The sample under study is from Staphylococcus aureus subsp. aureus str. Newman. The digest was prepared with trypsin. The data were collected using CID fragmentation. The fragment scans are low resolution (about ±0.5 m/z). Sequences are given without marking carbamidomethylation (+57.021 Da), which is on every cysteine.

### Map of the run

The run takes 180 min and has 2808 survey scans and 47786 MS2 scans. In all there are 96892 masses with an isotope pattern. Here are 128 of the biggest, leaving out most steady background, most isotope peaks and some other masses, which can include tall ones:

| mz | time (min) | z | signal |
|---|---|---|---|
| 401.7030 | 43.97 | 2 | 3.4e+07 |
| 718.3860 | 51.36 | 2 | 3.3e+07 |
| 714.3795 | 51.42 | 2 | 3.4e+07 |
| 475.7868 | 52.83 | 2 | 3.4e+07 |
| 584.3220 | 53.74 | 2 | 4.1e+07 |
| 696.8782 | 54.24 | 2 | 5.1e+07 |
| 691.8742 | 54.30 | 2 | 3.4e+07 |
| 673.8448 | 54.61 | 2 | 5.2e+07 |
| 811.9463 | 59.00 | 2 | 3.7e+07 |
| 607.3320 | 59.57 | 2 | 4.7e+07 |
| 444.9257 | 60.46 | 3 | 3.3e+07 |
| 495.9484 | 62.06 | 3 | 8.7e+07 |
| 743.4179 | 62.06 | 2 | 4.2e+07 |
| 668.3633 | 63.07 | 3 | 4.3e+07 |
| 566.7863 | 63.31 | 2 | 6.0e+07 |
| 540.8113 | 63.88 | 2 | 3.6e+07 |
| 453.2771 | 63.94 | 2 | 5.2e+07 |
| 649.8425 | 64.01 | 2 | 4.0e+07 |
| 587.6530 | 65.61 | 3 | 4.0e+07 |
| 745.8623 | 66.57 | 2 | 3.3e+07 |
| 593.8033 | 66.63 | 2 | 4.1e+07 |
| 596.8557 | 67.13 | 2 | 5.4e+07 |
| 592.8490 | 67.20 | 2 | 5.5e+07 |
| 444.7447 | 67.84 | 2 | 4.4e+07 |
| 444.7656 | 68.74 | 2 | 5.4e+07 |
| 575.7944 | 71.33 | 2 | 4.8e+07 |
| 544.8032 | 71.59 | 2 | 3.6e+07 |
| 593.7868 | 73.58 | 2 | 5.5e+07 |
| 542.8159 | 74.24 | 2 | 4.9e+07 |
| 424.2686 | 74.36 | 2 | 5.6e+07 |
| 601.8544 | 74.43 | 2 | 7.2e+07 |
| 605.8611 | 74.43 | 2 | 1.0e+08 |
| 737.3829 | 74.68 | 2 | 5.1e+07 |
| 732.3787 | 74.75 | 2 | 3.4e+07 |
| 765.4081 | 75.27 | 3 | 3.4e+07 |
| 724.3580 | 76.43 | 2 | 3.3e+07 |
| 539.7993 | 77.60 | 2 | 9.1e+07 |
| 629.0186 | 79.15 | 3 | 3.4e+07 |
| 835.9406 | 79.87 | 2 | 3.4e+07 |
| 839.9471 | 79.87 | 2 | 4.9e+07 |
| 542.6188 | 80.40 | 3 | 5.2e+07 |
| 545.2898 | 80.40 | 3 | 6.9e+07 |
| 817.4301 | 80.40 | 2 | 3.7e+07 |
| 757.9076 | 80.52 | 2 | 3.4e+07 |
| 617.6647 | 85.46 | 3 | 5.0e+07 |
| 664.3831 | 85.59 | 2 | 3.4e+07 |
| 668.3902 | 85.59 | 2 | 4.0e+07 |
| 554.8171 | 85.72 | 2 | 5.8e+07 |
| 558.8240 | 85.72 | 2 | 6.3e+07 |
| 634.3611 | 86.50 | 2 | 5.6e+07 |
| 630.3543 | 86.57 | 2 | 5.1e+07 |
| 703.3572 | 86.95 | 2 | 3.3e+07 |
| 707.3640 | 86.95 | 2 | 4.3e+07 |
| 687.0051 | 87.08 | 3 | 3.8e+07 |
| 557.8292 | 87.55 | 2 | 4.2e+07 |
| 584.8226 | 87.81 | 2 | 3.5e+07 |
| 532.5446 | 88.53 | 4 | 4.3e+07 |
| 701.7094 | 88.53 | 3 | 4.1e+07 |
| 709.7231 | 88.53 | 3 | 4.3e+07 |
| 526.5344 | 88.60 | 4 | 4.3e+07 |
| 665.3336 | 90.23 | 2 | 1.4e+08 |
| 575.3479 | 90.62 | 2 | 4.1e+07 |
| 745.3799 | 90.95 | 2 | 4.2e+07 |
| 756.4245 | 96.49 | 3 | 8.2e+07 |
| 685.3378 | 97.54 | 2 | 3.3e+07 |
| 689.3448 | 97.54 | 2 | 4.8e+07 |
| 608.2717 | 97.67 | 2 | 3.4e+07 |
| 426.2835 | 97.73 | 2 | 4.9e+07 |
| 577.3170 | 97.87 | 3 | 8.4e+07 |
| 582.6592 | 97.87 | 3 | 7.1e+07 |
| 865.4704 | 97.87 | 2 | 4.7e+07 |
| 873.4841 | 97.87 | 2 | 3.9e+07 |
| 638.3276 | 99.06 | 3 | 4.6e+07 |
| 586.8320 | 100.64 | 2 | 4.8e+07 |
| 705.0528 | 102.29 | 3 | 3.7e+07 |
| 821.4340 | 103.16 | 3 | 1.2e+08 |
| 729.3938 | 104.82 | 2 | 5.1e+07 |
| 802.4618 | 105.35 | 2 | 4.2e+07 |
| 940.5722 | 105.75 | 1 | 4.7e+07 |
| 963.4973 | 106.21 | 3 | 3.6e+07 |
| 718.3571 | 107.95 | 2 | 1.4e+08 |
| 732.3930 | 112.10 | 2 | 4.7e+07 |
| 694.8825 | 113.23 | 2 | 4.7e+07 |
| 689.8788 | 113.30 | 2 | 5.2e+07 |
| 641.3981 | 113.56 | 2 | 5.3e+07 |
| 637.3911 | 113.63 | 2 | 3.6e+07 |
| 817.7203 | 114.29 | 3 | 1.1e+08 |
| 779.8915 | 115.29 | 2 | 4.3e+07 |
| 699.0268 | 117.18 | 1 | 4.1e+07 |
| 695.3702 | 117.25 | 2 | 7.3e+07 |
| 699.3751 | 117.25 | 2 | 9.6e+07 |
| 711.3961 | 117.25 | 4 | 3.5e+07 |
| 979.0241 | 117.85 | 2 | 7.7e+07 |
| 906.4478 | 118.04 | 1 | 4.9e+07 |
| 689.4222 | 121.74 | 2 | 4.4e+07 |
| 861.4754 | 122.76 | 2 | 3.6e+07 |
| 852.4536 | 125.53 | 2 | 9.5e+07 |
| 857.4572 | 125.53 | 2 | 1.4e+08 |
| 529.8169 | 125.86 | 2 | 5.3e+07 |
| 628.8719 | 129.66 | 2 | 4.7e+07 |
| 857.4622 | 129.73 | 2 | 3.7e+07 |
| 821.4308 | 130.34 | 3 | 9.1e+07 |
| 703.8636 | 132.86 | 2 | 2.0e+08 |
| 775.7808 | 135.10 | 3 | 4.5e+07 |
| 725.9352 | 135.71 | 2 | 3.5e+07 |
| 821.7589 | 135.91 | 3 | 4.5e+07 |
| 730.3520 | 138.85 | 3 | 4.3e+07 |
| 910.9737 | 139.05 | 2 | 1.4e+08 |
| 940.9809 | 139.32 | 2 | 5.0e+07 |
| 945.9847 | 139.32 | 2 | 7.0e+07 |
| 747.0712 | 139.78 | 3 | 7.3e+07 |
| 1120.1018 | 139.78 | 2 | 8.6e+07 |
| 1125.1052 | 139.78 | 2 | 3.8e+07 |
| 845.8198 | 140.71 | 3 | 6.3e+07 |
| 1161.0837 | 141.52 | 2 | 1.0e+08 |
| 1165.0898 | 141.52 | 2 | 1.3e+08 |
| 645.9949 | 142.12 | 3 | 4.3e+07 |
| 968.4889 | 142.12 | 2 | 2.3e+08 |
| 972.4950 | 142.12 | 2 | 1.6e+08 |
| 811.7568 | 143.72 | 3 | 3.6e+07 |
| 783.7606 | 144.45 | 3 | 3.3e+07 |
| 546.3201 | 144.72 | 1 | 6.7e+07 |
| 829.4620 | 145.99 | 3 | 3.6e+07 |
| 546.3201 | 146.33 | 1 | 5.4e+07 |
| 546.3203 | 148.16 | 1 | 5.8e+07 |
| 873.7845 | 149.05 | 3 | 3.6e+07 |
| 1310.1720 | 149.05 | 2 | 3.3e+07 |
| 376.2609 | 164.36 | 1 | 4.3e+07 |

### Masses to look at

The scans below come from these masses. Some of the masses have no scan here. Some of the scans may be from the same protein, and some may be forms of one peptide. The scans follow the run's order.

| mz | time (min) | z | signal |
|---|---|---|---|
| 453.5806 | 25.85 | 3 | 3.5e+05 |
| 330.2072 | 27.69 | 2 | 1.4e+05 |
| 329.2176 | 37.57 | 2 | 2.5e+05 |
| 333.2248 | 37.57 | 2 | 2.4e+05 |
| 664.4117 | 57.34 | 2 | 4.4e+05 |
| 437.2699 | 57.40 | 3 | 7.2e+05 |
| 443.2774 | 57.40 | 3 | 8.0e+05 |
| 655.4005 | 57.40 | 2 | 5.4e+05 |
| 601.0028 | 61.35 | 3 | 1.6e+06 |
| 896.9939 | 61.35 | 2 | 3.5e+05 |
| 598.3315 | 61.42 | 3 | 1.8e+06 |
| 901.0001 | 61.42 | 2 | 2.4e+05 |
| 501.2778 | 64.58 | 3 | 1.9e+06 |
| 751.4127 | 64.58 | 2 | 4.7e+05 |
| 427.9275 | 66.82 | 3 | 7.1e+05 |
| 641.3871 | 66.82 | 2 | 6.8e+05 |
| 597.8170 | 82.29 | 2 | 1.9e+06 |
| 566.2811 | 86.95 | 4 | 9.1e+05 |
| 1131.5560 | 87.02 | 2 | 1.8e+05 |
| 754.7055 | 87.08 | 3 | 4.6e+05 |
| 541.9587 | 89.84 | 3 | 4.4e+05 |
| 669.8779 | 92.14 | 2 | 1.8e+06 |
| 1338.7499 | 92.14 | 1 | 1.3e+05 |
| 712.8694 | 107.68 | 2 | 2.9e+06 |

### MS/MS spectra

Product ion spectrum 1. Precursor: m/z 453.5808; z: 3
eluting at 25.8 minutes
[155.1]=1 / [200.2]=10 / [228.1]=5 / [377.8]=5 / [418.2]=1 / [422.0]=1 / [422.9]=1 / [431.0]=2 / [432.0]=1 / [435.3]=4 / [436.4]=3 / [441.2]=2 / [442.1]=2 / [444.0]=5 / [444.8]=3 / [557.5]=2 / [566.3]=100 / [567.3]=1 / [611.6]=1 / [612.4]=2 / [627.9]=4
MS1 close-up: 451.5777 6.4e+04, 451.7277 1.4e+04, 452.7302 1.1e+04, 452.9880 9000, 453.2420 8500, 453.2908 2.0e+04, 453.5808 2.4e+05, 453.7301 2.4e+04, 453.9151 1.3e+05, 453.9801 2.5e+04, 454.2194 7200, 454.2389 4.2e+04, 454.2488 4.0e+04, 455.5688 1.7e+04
ID: NIPQAHQSLTNK(+8)
Chance of being right: 0.70
From: D-3-phosphoglycerate dehydrogenase (serA, A0A0H3KDB7), if the peptide is right
Peak annotations: 566.3 [y10++], 228.1 [b2], 444.8 [y8-H2O++], 557.5 [y10-H2O++], 435.3 [b4-H2O], 200.2 [a2]

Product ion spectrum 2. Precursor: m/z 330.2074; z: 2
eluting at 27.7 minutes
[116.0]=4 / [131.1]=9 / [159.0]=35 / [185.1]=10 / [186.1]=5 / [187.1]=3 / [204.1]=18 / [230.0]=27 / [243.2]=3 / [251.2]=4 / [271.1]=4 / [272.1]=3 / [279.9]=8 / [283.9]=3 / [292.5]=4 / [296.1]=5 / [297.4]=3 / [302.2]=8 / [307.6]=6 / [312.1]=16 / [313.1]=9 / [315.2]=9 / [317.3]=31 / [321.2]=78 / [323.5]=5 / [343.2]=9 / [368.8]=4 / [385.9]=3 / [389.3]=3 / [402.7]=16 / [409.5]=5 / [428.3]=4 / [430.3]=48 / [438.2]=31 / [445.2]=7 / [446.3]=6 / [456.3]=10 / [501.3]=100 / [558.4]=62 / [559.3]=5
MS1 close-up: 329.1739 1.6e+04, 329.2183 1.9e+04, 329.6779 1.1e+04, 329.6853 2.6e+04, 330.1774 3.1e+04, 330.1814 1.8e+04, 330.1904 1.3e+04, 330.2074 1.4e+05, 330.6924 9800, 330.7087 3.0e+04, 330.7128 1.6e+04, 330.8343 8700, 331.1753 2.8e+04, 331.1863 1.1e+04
ID: TGALLGK
Chance of being right: 0.99
From: D-3-phosphoglycerate dehydrogenase (serA, A0A0H3KDB7)
Peak annotations: 204.1 [y2], 317.3 [y3], 430.3 [y4], 501.3 [y5], 251.2 [y5++], 558.4 [y6], 159.0 [b2], 230.0 [b3], 343.2 [b4], 456.3 [b5], 438.2 [b5-H2O], 131.1 [a2], 315.2 [a4], 428.3 [a5], 321.2 [prec-H2O++], 559.3 [y6 13C]

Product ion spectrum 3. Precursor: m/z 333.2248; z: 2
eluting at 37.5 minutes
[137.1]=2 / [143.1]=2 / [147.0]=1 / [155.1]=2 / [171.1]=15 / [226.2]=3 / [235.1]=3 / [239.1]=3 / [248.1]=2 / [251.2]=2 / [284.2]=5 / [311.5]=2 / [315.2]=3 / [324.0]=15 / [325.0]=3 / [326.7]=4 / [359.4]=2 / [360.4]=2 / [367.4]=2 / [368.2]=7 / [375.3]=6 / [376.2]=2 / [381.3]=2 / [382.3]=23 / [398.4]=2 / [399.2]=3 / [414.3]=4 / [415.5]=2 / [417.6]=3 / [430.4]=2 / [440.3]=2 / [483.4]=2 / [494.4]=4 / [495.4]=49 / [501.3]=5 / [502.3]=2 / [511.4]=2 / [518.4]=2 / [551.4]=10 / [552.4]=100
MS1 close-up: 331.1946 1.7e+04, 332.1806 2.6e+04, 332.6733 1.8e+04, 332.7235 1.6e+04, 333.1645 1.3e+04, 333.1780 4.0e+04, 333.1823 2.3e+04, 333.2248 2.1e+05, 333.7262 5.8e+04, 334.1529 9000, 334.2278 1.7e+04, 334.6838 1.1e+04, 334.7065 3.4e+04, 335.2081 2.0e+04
ID: IGLGVAK(+8)
Chance of being right: 0.99
From: D-3-phosphoglycerate dehydrogenase (serA, A0A0H3KDB7)
Peak annotations: 226.2 [y2], 382.3 [y4], 495.4 [y5], 552.4 [y6], 171.1 [b2], 284.2 [b3], 440.3 [b5], 511.4 [b6], 324.0 [prec-H2O++]

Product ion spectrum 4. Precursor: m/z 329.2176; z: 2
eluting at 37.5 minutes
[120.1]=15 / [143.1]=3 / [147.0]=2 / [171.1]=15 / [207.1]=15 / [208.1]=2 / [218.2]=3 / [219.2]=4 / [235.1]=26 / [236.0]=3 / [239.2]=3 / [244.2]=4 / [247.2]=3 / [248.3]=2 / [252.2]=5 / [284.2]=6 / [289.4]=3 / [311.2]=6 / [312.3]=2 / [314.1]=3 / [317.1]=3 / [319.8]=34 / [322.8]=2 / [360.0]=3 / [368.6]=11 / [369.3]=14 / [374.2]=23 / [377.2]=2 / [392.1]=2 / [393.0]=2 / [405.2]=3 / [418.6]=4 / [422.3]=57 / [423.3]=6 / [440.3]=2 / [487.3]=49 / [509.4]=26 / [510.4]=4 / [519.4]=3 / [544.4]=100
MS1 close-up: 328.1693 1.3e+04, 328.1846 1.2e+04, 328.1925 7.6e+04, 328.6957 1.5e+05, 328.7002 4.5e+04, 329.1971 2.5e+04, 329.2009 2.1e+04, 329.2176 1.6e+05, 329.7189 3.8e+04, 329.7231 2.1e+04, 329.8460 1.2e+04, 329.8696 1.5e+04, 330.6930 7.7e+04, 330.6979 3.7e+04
Against scan 3, this peptide measures about 8.01 Da lighter. The peaks in common include that scan's b2, b3 and b5. Moved by the same mass: scan 3's y2 to 218.2, y4 to 374.2, y5 to 487.3, y6 to 544.4.
ID: IGLGVAK
Chance of being right: 0.99
From: D-3-phosphoglycerate dehydrogenase (serA, A0A0H3KDB7)
Peak annotations: 147.0 [y1], 218.2 [y2], 374.2 [y4], 487.3 [y5], 544.4 [y6], 171.1 [b2], 284.2 [b3], 440.3 [b5], 422.3 [b5-H2O], 143.1 [a2], 319.8 [prec-H2O++], 423.3 [b5-H2O 13C]

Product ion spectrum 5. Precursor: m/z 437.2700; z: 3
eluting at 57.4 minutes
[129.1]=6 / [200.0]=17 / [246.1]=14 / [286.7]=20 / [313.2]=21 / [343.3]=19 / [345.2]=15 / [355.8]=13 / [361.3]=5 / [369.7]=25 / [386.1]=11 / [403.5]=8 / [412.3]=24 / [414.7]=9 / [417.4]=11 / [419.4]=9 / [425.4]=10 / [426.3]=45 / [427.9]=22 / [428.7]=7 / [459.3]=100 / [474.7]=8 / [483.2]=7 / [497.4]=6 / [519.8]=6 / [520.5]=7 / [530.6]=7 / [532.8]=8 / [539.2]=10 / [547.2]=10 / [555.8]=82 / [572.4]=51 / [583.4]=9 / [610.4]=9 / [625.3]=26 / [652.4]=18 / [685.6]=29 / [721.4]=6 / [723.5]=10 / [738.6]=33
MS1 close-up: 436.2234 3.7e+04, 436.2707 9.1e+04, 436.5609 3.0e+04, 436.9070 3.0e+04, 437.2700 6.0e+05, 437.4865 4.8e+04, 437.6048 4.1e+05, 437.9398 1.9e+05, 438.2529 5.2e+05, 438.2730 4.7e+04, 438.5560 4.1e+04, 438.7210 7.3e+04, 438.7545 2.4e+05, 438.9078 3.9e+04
ID: AKPSLQIINVAR
Chance of being right: 0.99
From: D-3-phosphoglycerate dehydrogenase (serA, A0A0H3KDB7)
Peak annotations: 246.1 [y2], 345.2 [y3], 459.3 [y4], 572.4 [y5], 286.7 [y5++], 685.6 [y6], 343.3 [y6++], 555.8 [y10++], 200.0 [b2], 497.4 [b5], 625.3 [b6], 313.2 [b6++], 738.6 [b7], 369.7 [b7++], 426.3 [b8++], 483.2 [b9++], 532.8 [b10++], 721.4 [b7-NH3], 417.4 [b8-H2O++]

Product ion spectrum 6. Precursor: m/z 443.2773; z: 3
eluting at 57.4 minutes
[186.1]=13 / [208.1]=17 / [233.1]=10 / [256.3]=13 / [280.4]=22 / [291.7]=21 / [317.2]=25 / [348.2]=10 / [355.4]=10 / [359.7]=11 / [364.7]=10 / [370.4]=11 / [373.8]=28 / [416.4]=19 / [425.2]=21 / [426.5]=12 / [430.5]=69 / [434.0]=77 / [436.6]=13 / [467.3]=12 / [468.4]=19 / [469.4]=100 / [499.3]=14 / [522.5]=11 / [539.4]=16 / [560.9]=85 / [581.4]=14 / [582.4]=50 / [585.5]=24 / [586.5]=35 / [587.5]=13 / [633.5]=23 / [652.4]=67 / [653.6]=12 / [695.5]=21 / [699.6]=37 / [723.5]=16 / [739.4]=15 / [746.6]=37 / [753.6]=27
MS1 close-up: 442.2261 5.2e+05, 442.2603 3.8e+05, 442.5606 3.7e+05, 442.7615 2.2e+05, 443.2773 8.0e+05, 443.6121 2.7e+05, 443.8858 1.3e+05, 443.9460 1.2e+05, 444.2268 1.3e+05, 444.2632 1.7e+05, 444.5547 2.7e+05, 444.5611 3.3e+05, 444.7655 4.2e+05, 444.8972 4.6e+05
ID: AK(+8)PSLQIINVAR(+10)
Chance of being right: 0.99
From: D-3-phosphoglycerate dehydrogenase (serA, A0A0H3KDB7)
Peak annotations: 256.3 [y2], 355.4 [y3], 469.4 [y4], 582.4 [y5], 695.5 [y6], 348.2 [y6++], 560.9 [y10++], 208.1 [b2], 633.5 [b6], 317.2 [b6++], 746.6 [b7], 373.8 [b7++], 430.5 [b8++]

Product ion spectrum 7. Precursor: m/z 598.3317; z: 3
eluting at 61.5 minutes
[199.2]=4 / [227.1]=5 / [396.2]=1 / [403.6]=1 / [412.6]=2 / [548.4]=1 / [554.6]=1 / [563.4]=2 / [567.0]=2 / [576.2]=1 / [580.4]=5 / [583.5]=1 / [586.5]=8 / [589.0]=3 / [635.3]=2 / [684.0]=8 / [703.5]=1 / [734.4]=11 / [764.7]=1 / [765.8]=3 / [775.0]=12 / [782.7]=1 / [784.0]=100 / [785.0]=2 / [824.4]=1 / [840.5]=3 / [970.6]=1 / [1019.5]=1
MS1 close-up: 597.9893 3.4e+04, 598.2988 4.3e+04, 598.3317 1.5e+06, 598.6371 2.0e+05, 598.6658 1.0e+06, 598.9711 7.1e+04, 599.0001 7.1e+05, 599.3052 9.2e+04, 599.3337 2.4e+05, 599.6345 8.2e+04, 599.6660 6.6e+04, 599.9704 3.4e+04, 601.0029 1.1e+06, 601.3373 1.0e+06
ID: IIVTPHLGASTVEAQEK
Chance of being right: 0.99
From: D-3-phosphoglycerate dehydrogenase (serA, A0A0H3KDB7)
Peak annotations: 684.0 [y13++], 734.4 [y14++], 784.0 [y15++], 840.5 [y16++], 227.1 [b2], 775.0 [y15-H2O++], 199.2 [a2], 586.5 [b12-H2O++ or y5-H2O]

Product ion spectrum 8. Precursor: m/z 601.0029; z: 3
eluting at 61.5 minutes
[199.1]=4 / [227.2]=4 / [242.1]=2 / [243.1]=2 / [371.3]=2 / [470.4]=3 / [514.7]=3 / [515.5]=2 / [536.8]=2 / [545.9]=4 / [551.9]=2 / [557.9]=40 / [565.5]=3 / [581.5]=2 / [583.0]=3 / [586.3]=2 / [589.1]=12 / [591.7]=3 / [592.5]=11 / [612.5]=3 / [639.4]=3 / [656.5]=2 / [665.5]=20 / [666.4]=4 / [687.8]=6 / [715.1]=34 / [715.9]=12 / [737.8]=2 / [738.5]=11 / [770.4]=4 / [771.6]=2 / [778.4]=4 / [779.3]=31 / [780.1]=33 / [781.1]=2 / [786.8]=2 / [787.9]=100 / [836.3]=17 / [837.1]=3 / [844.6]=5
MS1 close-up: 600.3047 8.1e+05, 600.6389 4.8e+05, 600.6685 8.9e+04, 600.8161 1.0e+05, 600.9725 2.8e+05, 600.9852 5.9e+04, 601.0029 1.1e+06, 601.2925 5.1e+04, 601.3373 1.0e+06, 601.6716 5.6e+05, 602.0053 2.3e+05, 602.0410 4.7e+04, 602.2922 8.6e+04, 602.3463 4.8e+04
Relative to scan 7, this peptide measures about 8.01 Da heavier. Recurring here: that scan's b2. Moved by the same mass, divided by the ion's charge: scan 7's y13++ to 687.8, y14++ to 738.5, y15++ to 787.9, y16++ to 844.6.
ID: IIVTPHLGASTVEAQEK(+8)
Chance of being right: 0.99
From: D-3-phosphoglycerate dehydrogenase (serA, A0A0H3KDB7)
Peak annotations: 612.5 [y5], 639.4 [y12++], 687.8 [y13++], 738.5 [y14++], 787.9 [y15++], 844.6 [y16++], 227.2 [b2], 545.9 [b11++], 836.3 [y16-NH3++], 586.3 [b12-H2O++], 199.1 [a2]

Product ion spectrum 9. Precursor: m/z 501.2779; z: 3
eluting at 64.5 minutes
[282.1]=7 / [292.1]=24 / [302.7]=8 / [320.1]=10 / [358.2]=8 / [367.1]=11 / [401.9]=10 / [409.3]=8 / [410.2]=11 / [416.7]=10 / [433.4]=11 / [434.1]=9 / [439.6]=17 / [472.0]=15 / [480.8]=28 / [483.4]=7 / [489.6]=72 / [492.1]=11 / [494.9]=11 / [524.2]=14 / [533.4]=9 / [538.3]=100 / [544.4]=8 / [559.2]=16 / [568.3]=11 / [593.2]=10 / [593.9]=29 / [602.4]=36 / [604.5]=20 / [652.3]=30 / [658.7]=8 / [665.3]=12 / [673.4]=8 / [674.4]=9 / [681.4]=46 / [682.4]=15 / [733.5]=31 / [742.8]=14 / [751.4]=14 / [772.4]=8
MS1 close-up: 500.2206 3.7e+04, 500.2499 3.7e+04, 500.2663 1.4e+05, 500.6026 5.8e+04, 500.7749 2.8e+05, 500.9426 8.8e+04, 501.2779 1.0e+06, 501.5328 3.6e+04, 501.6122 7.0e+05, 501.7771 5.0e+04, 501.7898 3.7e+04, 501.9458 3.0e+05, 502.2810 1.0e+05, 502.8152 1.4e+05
ID: QGLQDQVEALK(+8)EK(+8)
Chance of being right: 0.99
From: Bifunctional protein FolD (folD, A6QFS2)
Peak annotations: 533.4 [y4], 604.5 [y5], 733.5 [y6], 367.1 [y6++], 416.7 [y7++], 480.8 [y8++], 538.3 [y9++], 602.4 [y10++], 658.7 [y11++], 674.4 [b12++], 282.1 [b3-NH3], 409.3 [b4-H2O], 410.2 [b4-NH3], 524.2 [b5-H2O], 652.3 [b6-H2O]

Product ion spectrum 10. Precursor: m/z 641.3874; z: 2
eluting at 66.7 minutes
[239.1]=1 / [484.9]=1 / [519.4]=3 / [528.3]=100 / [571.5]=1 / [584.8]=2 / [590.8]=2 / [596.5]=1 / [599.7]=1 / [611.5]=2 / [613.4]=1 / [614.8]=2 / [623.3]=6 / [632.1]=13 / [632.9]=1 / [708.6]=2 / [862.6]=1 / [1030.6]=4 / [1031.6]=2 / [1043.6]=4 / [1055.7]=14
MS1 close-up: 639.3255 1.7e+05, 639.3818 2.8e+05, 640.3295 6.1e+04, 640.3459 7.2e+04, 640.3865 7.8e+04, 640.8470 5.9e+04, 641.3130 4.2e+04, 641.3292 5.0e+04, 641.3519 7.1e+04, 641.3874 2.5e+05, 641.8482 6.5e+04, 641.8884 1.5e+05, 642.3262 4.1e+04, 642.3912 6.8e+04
ID: IIPSYHALIVR
Chance of being right: 0.90
From: D-3-phosphoglycerate dehydrogenase (serA, A0A0H3KDB7)
Peak annotations: 708.6 [y6], 1055.7 [y9], 528.3 [y9++], 584.8 [y10++], 519.4 [y9-H2O++], 632.1 [prec-H2O++]

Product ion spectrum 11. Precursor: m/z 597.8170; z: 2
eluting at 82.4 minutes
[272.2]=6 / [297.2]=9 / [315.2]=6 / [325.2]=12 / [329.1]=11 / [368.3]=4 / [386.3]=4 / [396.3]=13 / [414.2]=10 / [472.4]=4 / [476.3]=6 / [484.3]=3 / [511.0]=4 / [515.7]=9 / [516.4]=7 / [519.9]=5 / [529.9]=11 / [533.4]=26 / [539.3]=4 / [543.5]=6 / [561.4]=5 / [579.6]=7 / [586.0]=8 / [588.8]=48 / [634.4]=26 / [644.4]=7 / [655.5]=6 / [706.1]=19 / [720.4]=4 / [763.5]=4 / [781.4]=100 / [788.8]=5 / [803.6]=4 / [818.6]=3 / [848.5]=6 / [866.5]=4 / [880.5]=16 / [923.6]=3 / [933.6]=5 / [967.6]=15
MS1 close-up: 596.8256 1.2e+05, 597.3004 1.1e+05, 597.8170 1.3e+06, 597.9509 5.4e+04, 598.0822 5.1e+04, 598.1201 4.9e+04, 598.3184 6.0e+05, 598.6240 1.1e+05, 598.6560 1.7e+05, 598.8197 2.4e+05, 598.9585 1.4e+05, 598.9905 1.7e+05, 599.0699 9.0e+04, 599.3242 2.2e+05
ID: VGASVFTGFGPR
Chance of being right: 0.99
From: D-3-phosphoglycerate dehydrogenase (serA, A0A0H3KDB7)
Peak annotations: 272.2 [y2], 329.1 [y3], 476.3 [y4], 533.4 [y5], 634.4 [y6], 781.4 [y7], 880.5 [y8], 967.6 [y9], 484.3 [y9++], 519.9 [y10++], 315.2 [b4], 414.2 [b5], 561.4 [b6], 866.5 [b9], 923.6 [b10], 763.5 [y7-H2O], 297.2 [b4-H2O], 396.3 [b5-H2O], 543.5 [b6-H2O], 644.4 [b7-H2O], 848.5 [b9-H2O], 386.3 [a5], 588.8 [prec-H2O++]

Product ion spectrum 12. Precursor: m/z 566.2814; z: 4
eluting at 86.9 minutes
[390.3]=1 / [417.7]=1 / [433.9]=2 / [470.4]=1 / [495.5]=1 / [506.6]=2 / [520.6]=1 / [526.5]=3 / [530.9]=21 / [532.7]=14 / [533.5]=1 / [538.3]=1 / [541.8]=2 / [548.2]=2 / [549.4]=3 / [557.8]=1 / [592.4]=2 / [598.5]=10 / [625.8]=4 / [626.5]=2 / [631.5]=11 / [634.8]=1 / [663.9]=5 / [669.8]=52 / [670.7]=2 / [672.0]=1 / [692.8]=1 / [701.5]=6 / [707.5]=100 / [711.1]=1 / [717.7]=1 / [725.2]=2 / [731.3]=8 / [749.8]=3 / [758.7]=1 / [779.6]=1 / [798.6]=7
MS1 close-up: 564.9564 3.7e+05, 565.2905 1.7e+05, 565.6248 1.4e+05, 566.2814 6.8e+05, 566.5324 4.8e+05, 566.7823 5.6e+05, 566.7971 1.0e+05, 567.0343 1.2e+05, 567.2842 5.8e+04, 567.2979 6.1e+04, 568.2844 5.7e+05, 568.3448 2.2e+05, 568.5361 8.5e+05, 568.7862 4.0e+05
ID: AAIDVFEHEPATDSPLVAHDK
Chance of being right: 0.99
From: D-3-phosphoglycerate dehydrogenase (serA, A0A0H3KDB7)
Peak annotations: 433.9 [y8++], 541.8 [y10++], 598.5 [y16+++], 631.5 [y17+++], 669.8 [y18+++], 707.5 [y19+++], 731.3 [y20+++], 532.7 [y10-H2O++]

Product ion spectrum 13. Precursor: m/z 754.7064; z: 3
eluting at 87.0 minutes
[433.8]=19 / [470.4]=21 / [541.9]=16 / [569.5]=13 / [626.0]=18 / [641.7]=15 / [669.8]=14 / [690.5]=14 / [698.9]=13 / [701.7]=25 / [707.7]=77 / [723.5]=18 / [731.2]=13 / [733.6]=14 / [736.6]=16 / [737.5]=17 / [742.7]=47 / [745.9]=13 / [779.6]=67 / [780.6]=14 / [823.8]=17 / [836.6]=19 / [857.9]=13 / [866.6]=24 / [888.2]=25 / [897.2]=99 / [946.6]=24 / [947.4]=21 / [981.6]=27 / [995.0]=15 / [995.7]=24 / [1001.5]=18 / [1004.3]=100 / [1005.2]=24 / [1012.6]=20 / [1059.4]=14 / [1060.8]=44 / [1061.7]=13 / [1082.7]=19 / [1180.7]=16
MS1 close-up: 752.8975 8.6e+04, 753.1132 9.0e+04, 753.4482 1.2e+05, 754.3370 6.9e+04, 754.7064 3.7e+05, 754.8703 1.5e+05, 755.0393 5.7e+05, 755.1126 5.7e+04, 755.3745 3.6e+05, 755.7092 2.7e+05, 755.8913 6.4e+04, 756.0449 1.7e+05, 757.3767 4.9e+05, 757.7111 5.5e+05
ID: AAIDVFEHEPATDSPLVAHDK
Chance of being right: 0.99
From: D-3-phosphoglycerate dehydrogenase (serA, A0A0H3KDB7)
Peak annotations: 569.5 [y5], 779.6 [y7], 866.6 [y8], 981.6 [y9], 1082.7 [y10], 541.9 [y10++], 626.0 [y12++], 690.5 [y13++], 823.8 [y15++], 946.6 [y17++], 1004.3 [y18++], 1060.8 [y19++], 707.7 [y19+++], 1012.6 [b9], 1180.7 [b11], 641.7 [b12++], 698.9 [b13++], 742.7 [b14++], 733.6 [b14-H2O++], 470.4 [y4 or b5], 888.2 [b17-H2O++ or y16-H2O++], 897.2 [y16++ or b17++], 780.6 [y7 13C]

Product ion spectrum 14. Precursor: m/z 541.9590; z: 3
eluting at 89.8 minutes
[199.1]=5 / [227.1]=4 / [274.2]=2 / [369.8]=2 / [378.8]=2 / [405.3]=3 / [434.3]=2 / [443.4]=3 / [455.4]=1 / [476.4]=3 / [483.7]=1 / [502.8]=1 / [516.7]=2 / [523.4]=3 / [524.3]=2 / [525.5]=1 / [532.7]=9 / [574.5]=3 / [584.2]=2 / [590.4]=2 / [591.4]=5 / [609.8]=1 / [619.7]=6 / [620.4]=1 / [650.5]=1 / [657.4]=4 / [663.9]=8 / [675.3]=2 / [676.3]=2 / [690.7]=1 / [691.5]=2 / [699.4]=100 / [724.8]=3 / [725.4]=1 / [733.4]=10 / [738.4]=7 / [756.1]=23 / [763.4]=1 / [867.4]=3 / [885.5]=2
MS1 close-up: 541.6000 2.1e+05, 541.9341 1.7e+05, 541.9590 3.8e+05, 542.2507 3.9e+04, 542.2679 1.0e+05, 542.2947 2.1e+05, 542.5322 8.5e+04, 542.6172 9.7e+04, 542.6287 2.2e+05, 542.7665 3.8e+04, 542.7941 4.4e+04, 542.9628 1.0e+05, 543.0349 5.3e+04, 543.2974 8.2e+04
ID: ILAFDPYLTDEKAK
Chance of being right: 0.99
From: D-3-phosphoglycerate dehydrogenase (serA, A0A0H3KDB7)
Peak annotations: 532.7 [y9++], 663.9 [y11++], 699.4 [y12++], 756.1 [y13++], 227.1 [b2], 657.4 [b6], 199.1 [a2]

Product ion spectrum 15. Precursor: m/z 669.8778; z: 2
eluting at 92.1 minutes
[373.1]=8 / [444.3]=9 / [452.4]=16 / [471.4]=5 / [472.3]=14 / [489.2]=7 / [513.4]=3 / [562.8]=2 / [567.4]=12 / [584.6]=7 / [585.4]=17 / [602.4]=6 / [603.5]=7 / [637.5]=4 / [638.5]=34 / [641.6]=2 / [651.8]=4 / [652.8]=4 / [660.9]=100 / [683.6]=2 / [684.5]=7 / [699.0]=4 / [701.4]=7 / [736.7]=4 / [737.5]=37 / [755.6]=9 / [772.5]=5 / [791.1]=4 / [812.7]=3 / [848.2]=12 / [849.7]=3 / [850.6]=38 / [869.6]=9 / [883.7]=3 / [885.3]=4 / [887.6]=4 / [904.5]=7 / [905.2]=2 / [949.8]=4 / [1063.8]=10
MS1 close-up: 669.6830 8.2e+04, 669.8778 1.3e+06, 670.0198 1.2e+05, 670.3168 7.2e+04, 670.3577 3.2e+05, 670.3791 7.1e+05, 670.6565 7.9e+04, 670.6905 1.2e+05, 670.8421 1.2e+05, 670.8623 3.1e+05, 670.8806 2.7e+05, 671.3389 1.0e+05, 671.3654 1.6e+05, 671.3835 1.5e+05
ID: QFNVLVADPISK(+8)
Chance of being right: 0.99
From: D-3-phosphoglycerate dehydrogenase (serA, A0A0H3KDB7)
Peak annotations: 452.4 [y4], 567.4 [y5], 638.5 [y6], 737.5 [y7], 850.6 [y8], 949.8 [y9], 1063.8 [y10], 489.2 [b4], 602.4 [b5], 701.4 [b6], 772.5 [b7], 887.6 [b8], 471.4 [b4-H2O], 472.3 [b4-NH3], 585.4 [b5-NH3], 683.6 [b6-H2O], 684.5 [b6-NH3], 755.6 [b7-NH3], 869.6 [b8-H2O], 660.9 [prec-H2O++]

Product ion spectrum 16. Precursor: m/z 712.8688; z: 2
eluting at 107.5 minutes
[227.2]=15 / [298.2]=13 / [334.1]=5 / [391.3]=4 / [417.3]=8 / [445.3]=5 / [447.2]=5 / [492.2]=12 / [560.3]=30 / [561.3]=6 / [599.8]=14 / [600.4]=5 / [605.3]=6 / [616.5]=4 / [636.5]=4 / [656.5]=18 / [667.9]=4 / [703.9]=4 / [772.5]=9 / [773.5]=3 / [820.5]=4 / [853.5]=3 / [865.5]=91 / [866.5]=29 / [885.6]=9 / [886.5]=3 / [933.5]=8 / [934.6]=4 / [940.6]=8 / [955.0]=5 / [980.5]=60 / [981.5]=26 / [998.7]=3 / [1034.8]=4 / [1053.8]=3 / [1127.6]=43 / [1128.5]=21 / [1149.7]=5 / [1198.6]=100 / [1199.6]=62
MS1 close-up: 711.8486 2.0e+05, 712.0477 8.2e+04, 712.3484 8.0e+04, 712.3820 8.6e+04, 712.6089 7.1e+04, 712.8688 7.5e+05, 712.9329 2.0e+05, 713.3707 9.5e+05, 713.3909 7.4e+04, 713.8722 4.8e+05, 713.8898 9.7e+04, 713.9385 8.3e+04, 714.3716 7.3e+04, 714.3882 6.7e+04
Against scan 14, this peptide measures about 199.13 Da lighter. The peaks in common include scan 14's b2. Shifted by that mass, divided by the ion's charge: that scan's y12++ to 599.8 (y10++ here), y13++ to 656.5 (y11++ here).
ID: ILAFDPYLTDEK
Chance of being right: 0.99
From: D-3-phosphoglycerate dehydrogenase (serA, A0A0H3KDB7)
Peak annotations: 391.3 [y3], 492.2 [y4], 605.3 [y5], 865.5 [y7], 980.5 [y8], 1127.6 [y9], 1198.6 [y10], 599.8 [y10++], 656.5 [y11++], 227.2 [b2], 298.2 [b3], 445.3 [b4], 560.3 [b5], 820.5 [b7], 933.5 [b8], 1034.8 [b9], 1149.7 [b10], 417.3 [a4], 703.9 [prec-H2O++], 561.3 [b5 13C], 866.5 [y7 13C], 934.6 [b8 13C], 981.5 [y8 13C], 1128.5 [y9 13C], 1199.6 [y10 13C]

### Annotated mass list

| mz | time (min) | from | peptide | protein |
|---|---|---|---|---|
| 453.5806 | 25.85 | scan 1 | NIPQAHQSLTNK(+8) (uncertain) | serA, if the peptide is right |
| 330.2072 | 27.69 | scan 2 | TGALLGK | serA |
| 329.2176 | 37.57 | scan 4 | IGLGVAK | serA |
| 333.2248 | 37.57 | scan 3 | IGLGVAK(+8) | serA |
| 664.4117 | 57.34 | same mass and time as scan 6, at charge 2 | AK(+8)PSLQIINVAR(+10) | serA |
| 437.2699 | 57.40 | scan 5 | AKPSLQIINVAR | serA |
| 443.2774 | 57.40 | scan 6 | AK(+8)PSLQIINVAR(+10) | serA |
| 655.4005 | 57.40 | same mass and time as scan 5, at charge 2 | AKPSLQIINVAR | serA |
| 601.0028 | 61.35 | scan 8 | IIVTPHLGASTVEAQEK(+8) | serA |
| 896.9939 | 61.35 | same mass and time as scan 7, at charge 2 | IIVTPHLGASTVEAQEK | serA |
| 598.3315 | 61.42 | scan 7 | IIVTPHLGASTVEAQEK | serA |
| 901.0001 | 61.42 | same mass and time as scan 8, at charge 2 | IIVTPHLGASTVEAQEK(+8) | serA |
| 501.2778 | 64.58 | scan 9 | QGLQDQVEALK(+8)EK(+8) | folD |
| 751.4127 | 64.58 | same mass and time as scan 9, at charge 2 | QGLQDQVEALK(+8)EK(+8) | folD |
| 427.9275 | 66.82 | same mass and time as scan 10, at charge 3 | IIPSYHALIVR | serA |
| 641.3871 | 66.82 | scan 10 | IIPSYHALIVR | serA |
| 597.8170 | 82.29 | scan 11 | VGASVFTGFGPR | serA |
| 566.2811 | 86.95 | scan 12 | AAIDVFEHEPATDSPLVAHDK | serA |
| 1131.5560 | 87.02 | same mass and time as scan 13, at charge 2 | AAIDVFEHEPATDSPLVAHDK | serA |
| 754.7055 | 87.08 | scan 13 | AAIDVFEHEPATDSPLVAHDK | serA |
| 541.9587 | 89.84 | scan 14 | ILAFDPYLTDEKAK | serA |
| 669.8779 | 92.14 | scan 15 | QFNVLVADPISK(+8) | serA |
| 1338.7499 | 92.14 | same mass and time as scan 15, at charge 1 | QFNVLVADPISK(+8) | serA |
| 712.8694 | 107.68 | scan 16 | ILAFDPYLTDEK | serA |

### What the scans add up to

- Scans 2, 3, 4, 5, 6, 7, 8, 10, 11, 12, 13, 14, 15 and 16: 10 peptides of D-3-phosphoglycerate dehydrogenase (serA, A0A0H3KDB7). These scans cover residues 3-14, 42-52, 154-160, 169-182, 223-234, 255-292, 430-441 and 473-479 of its 534 residues. Scan 1 may belong here too.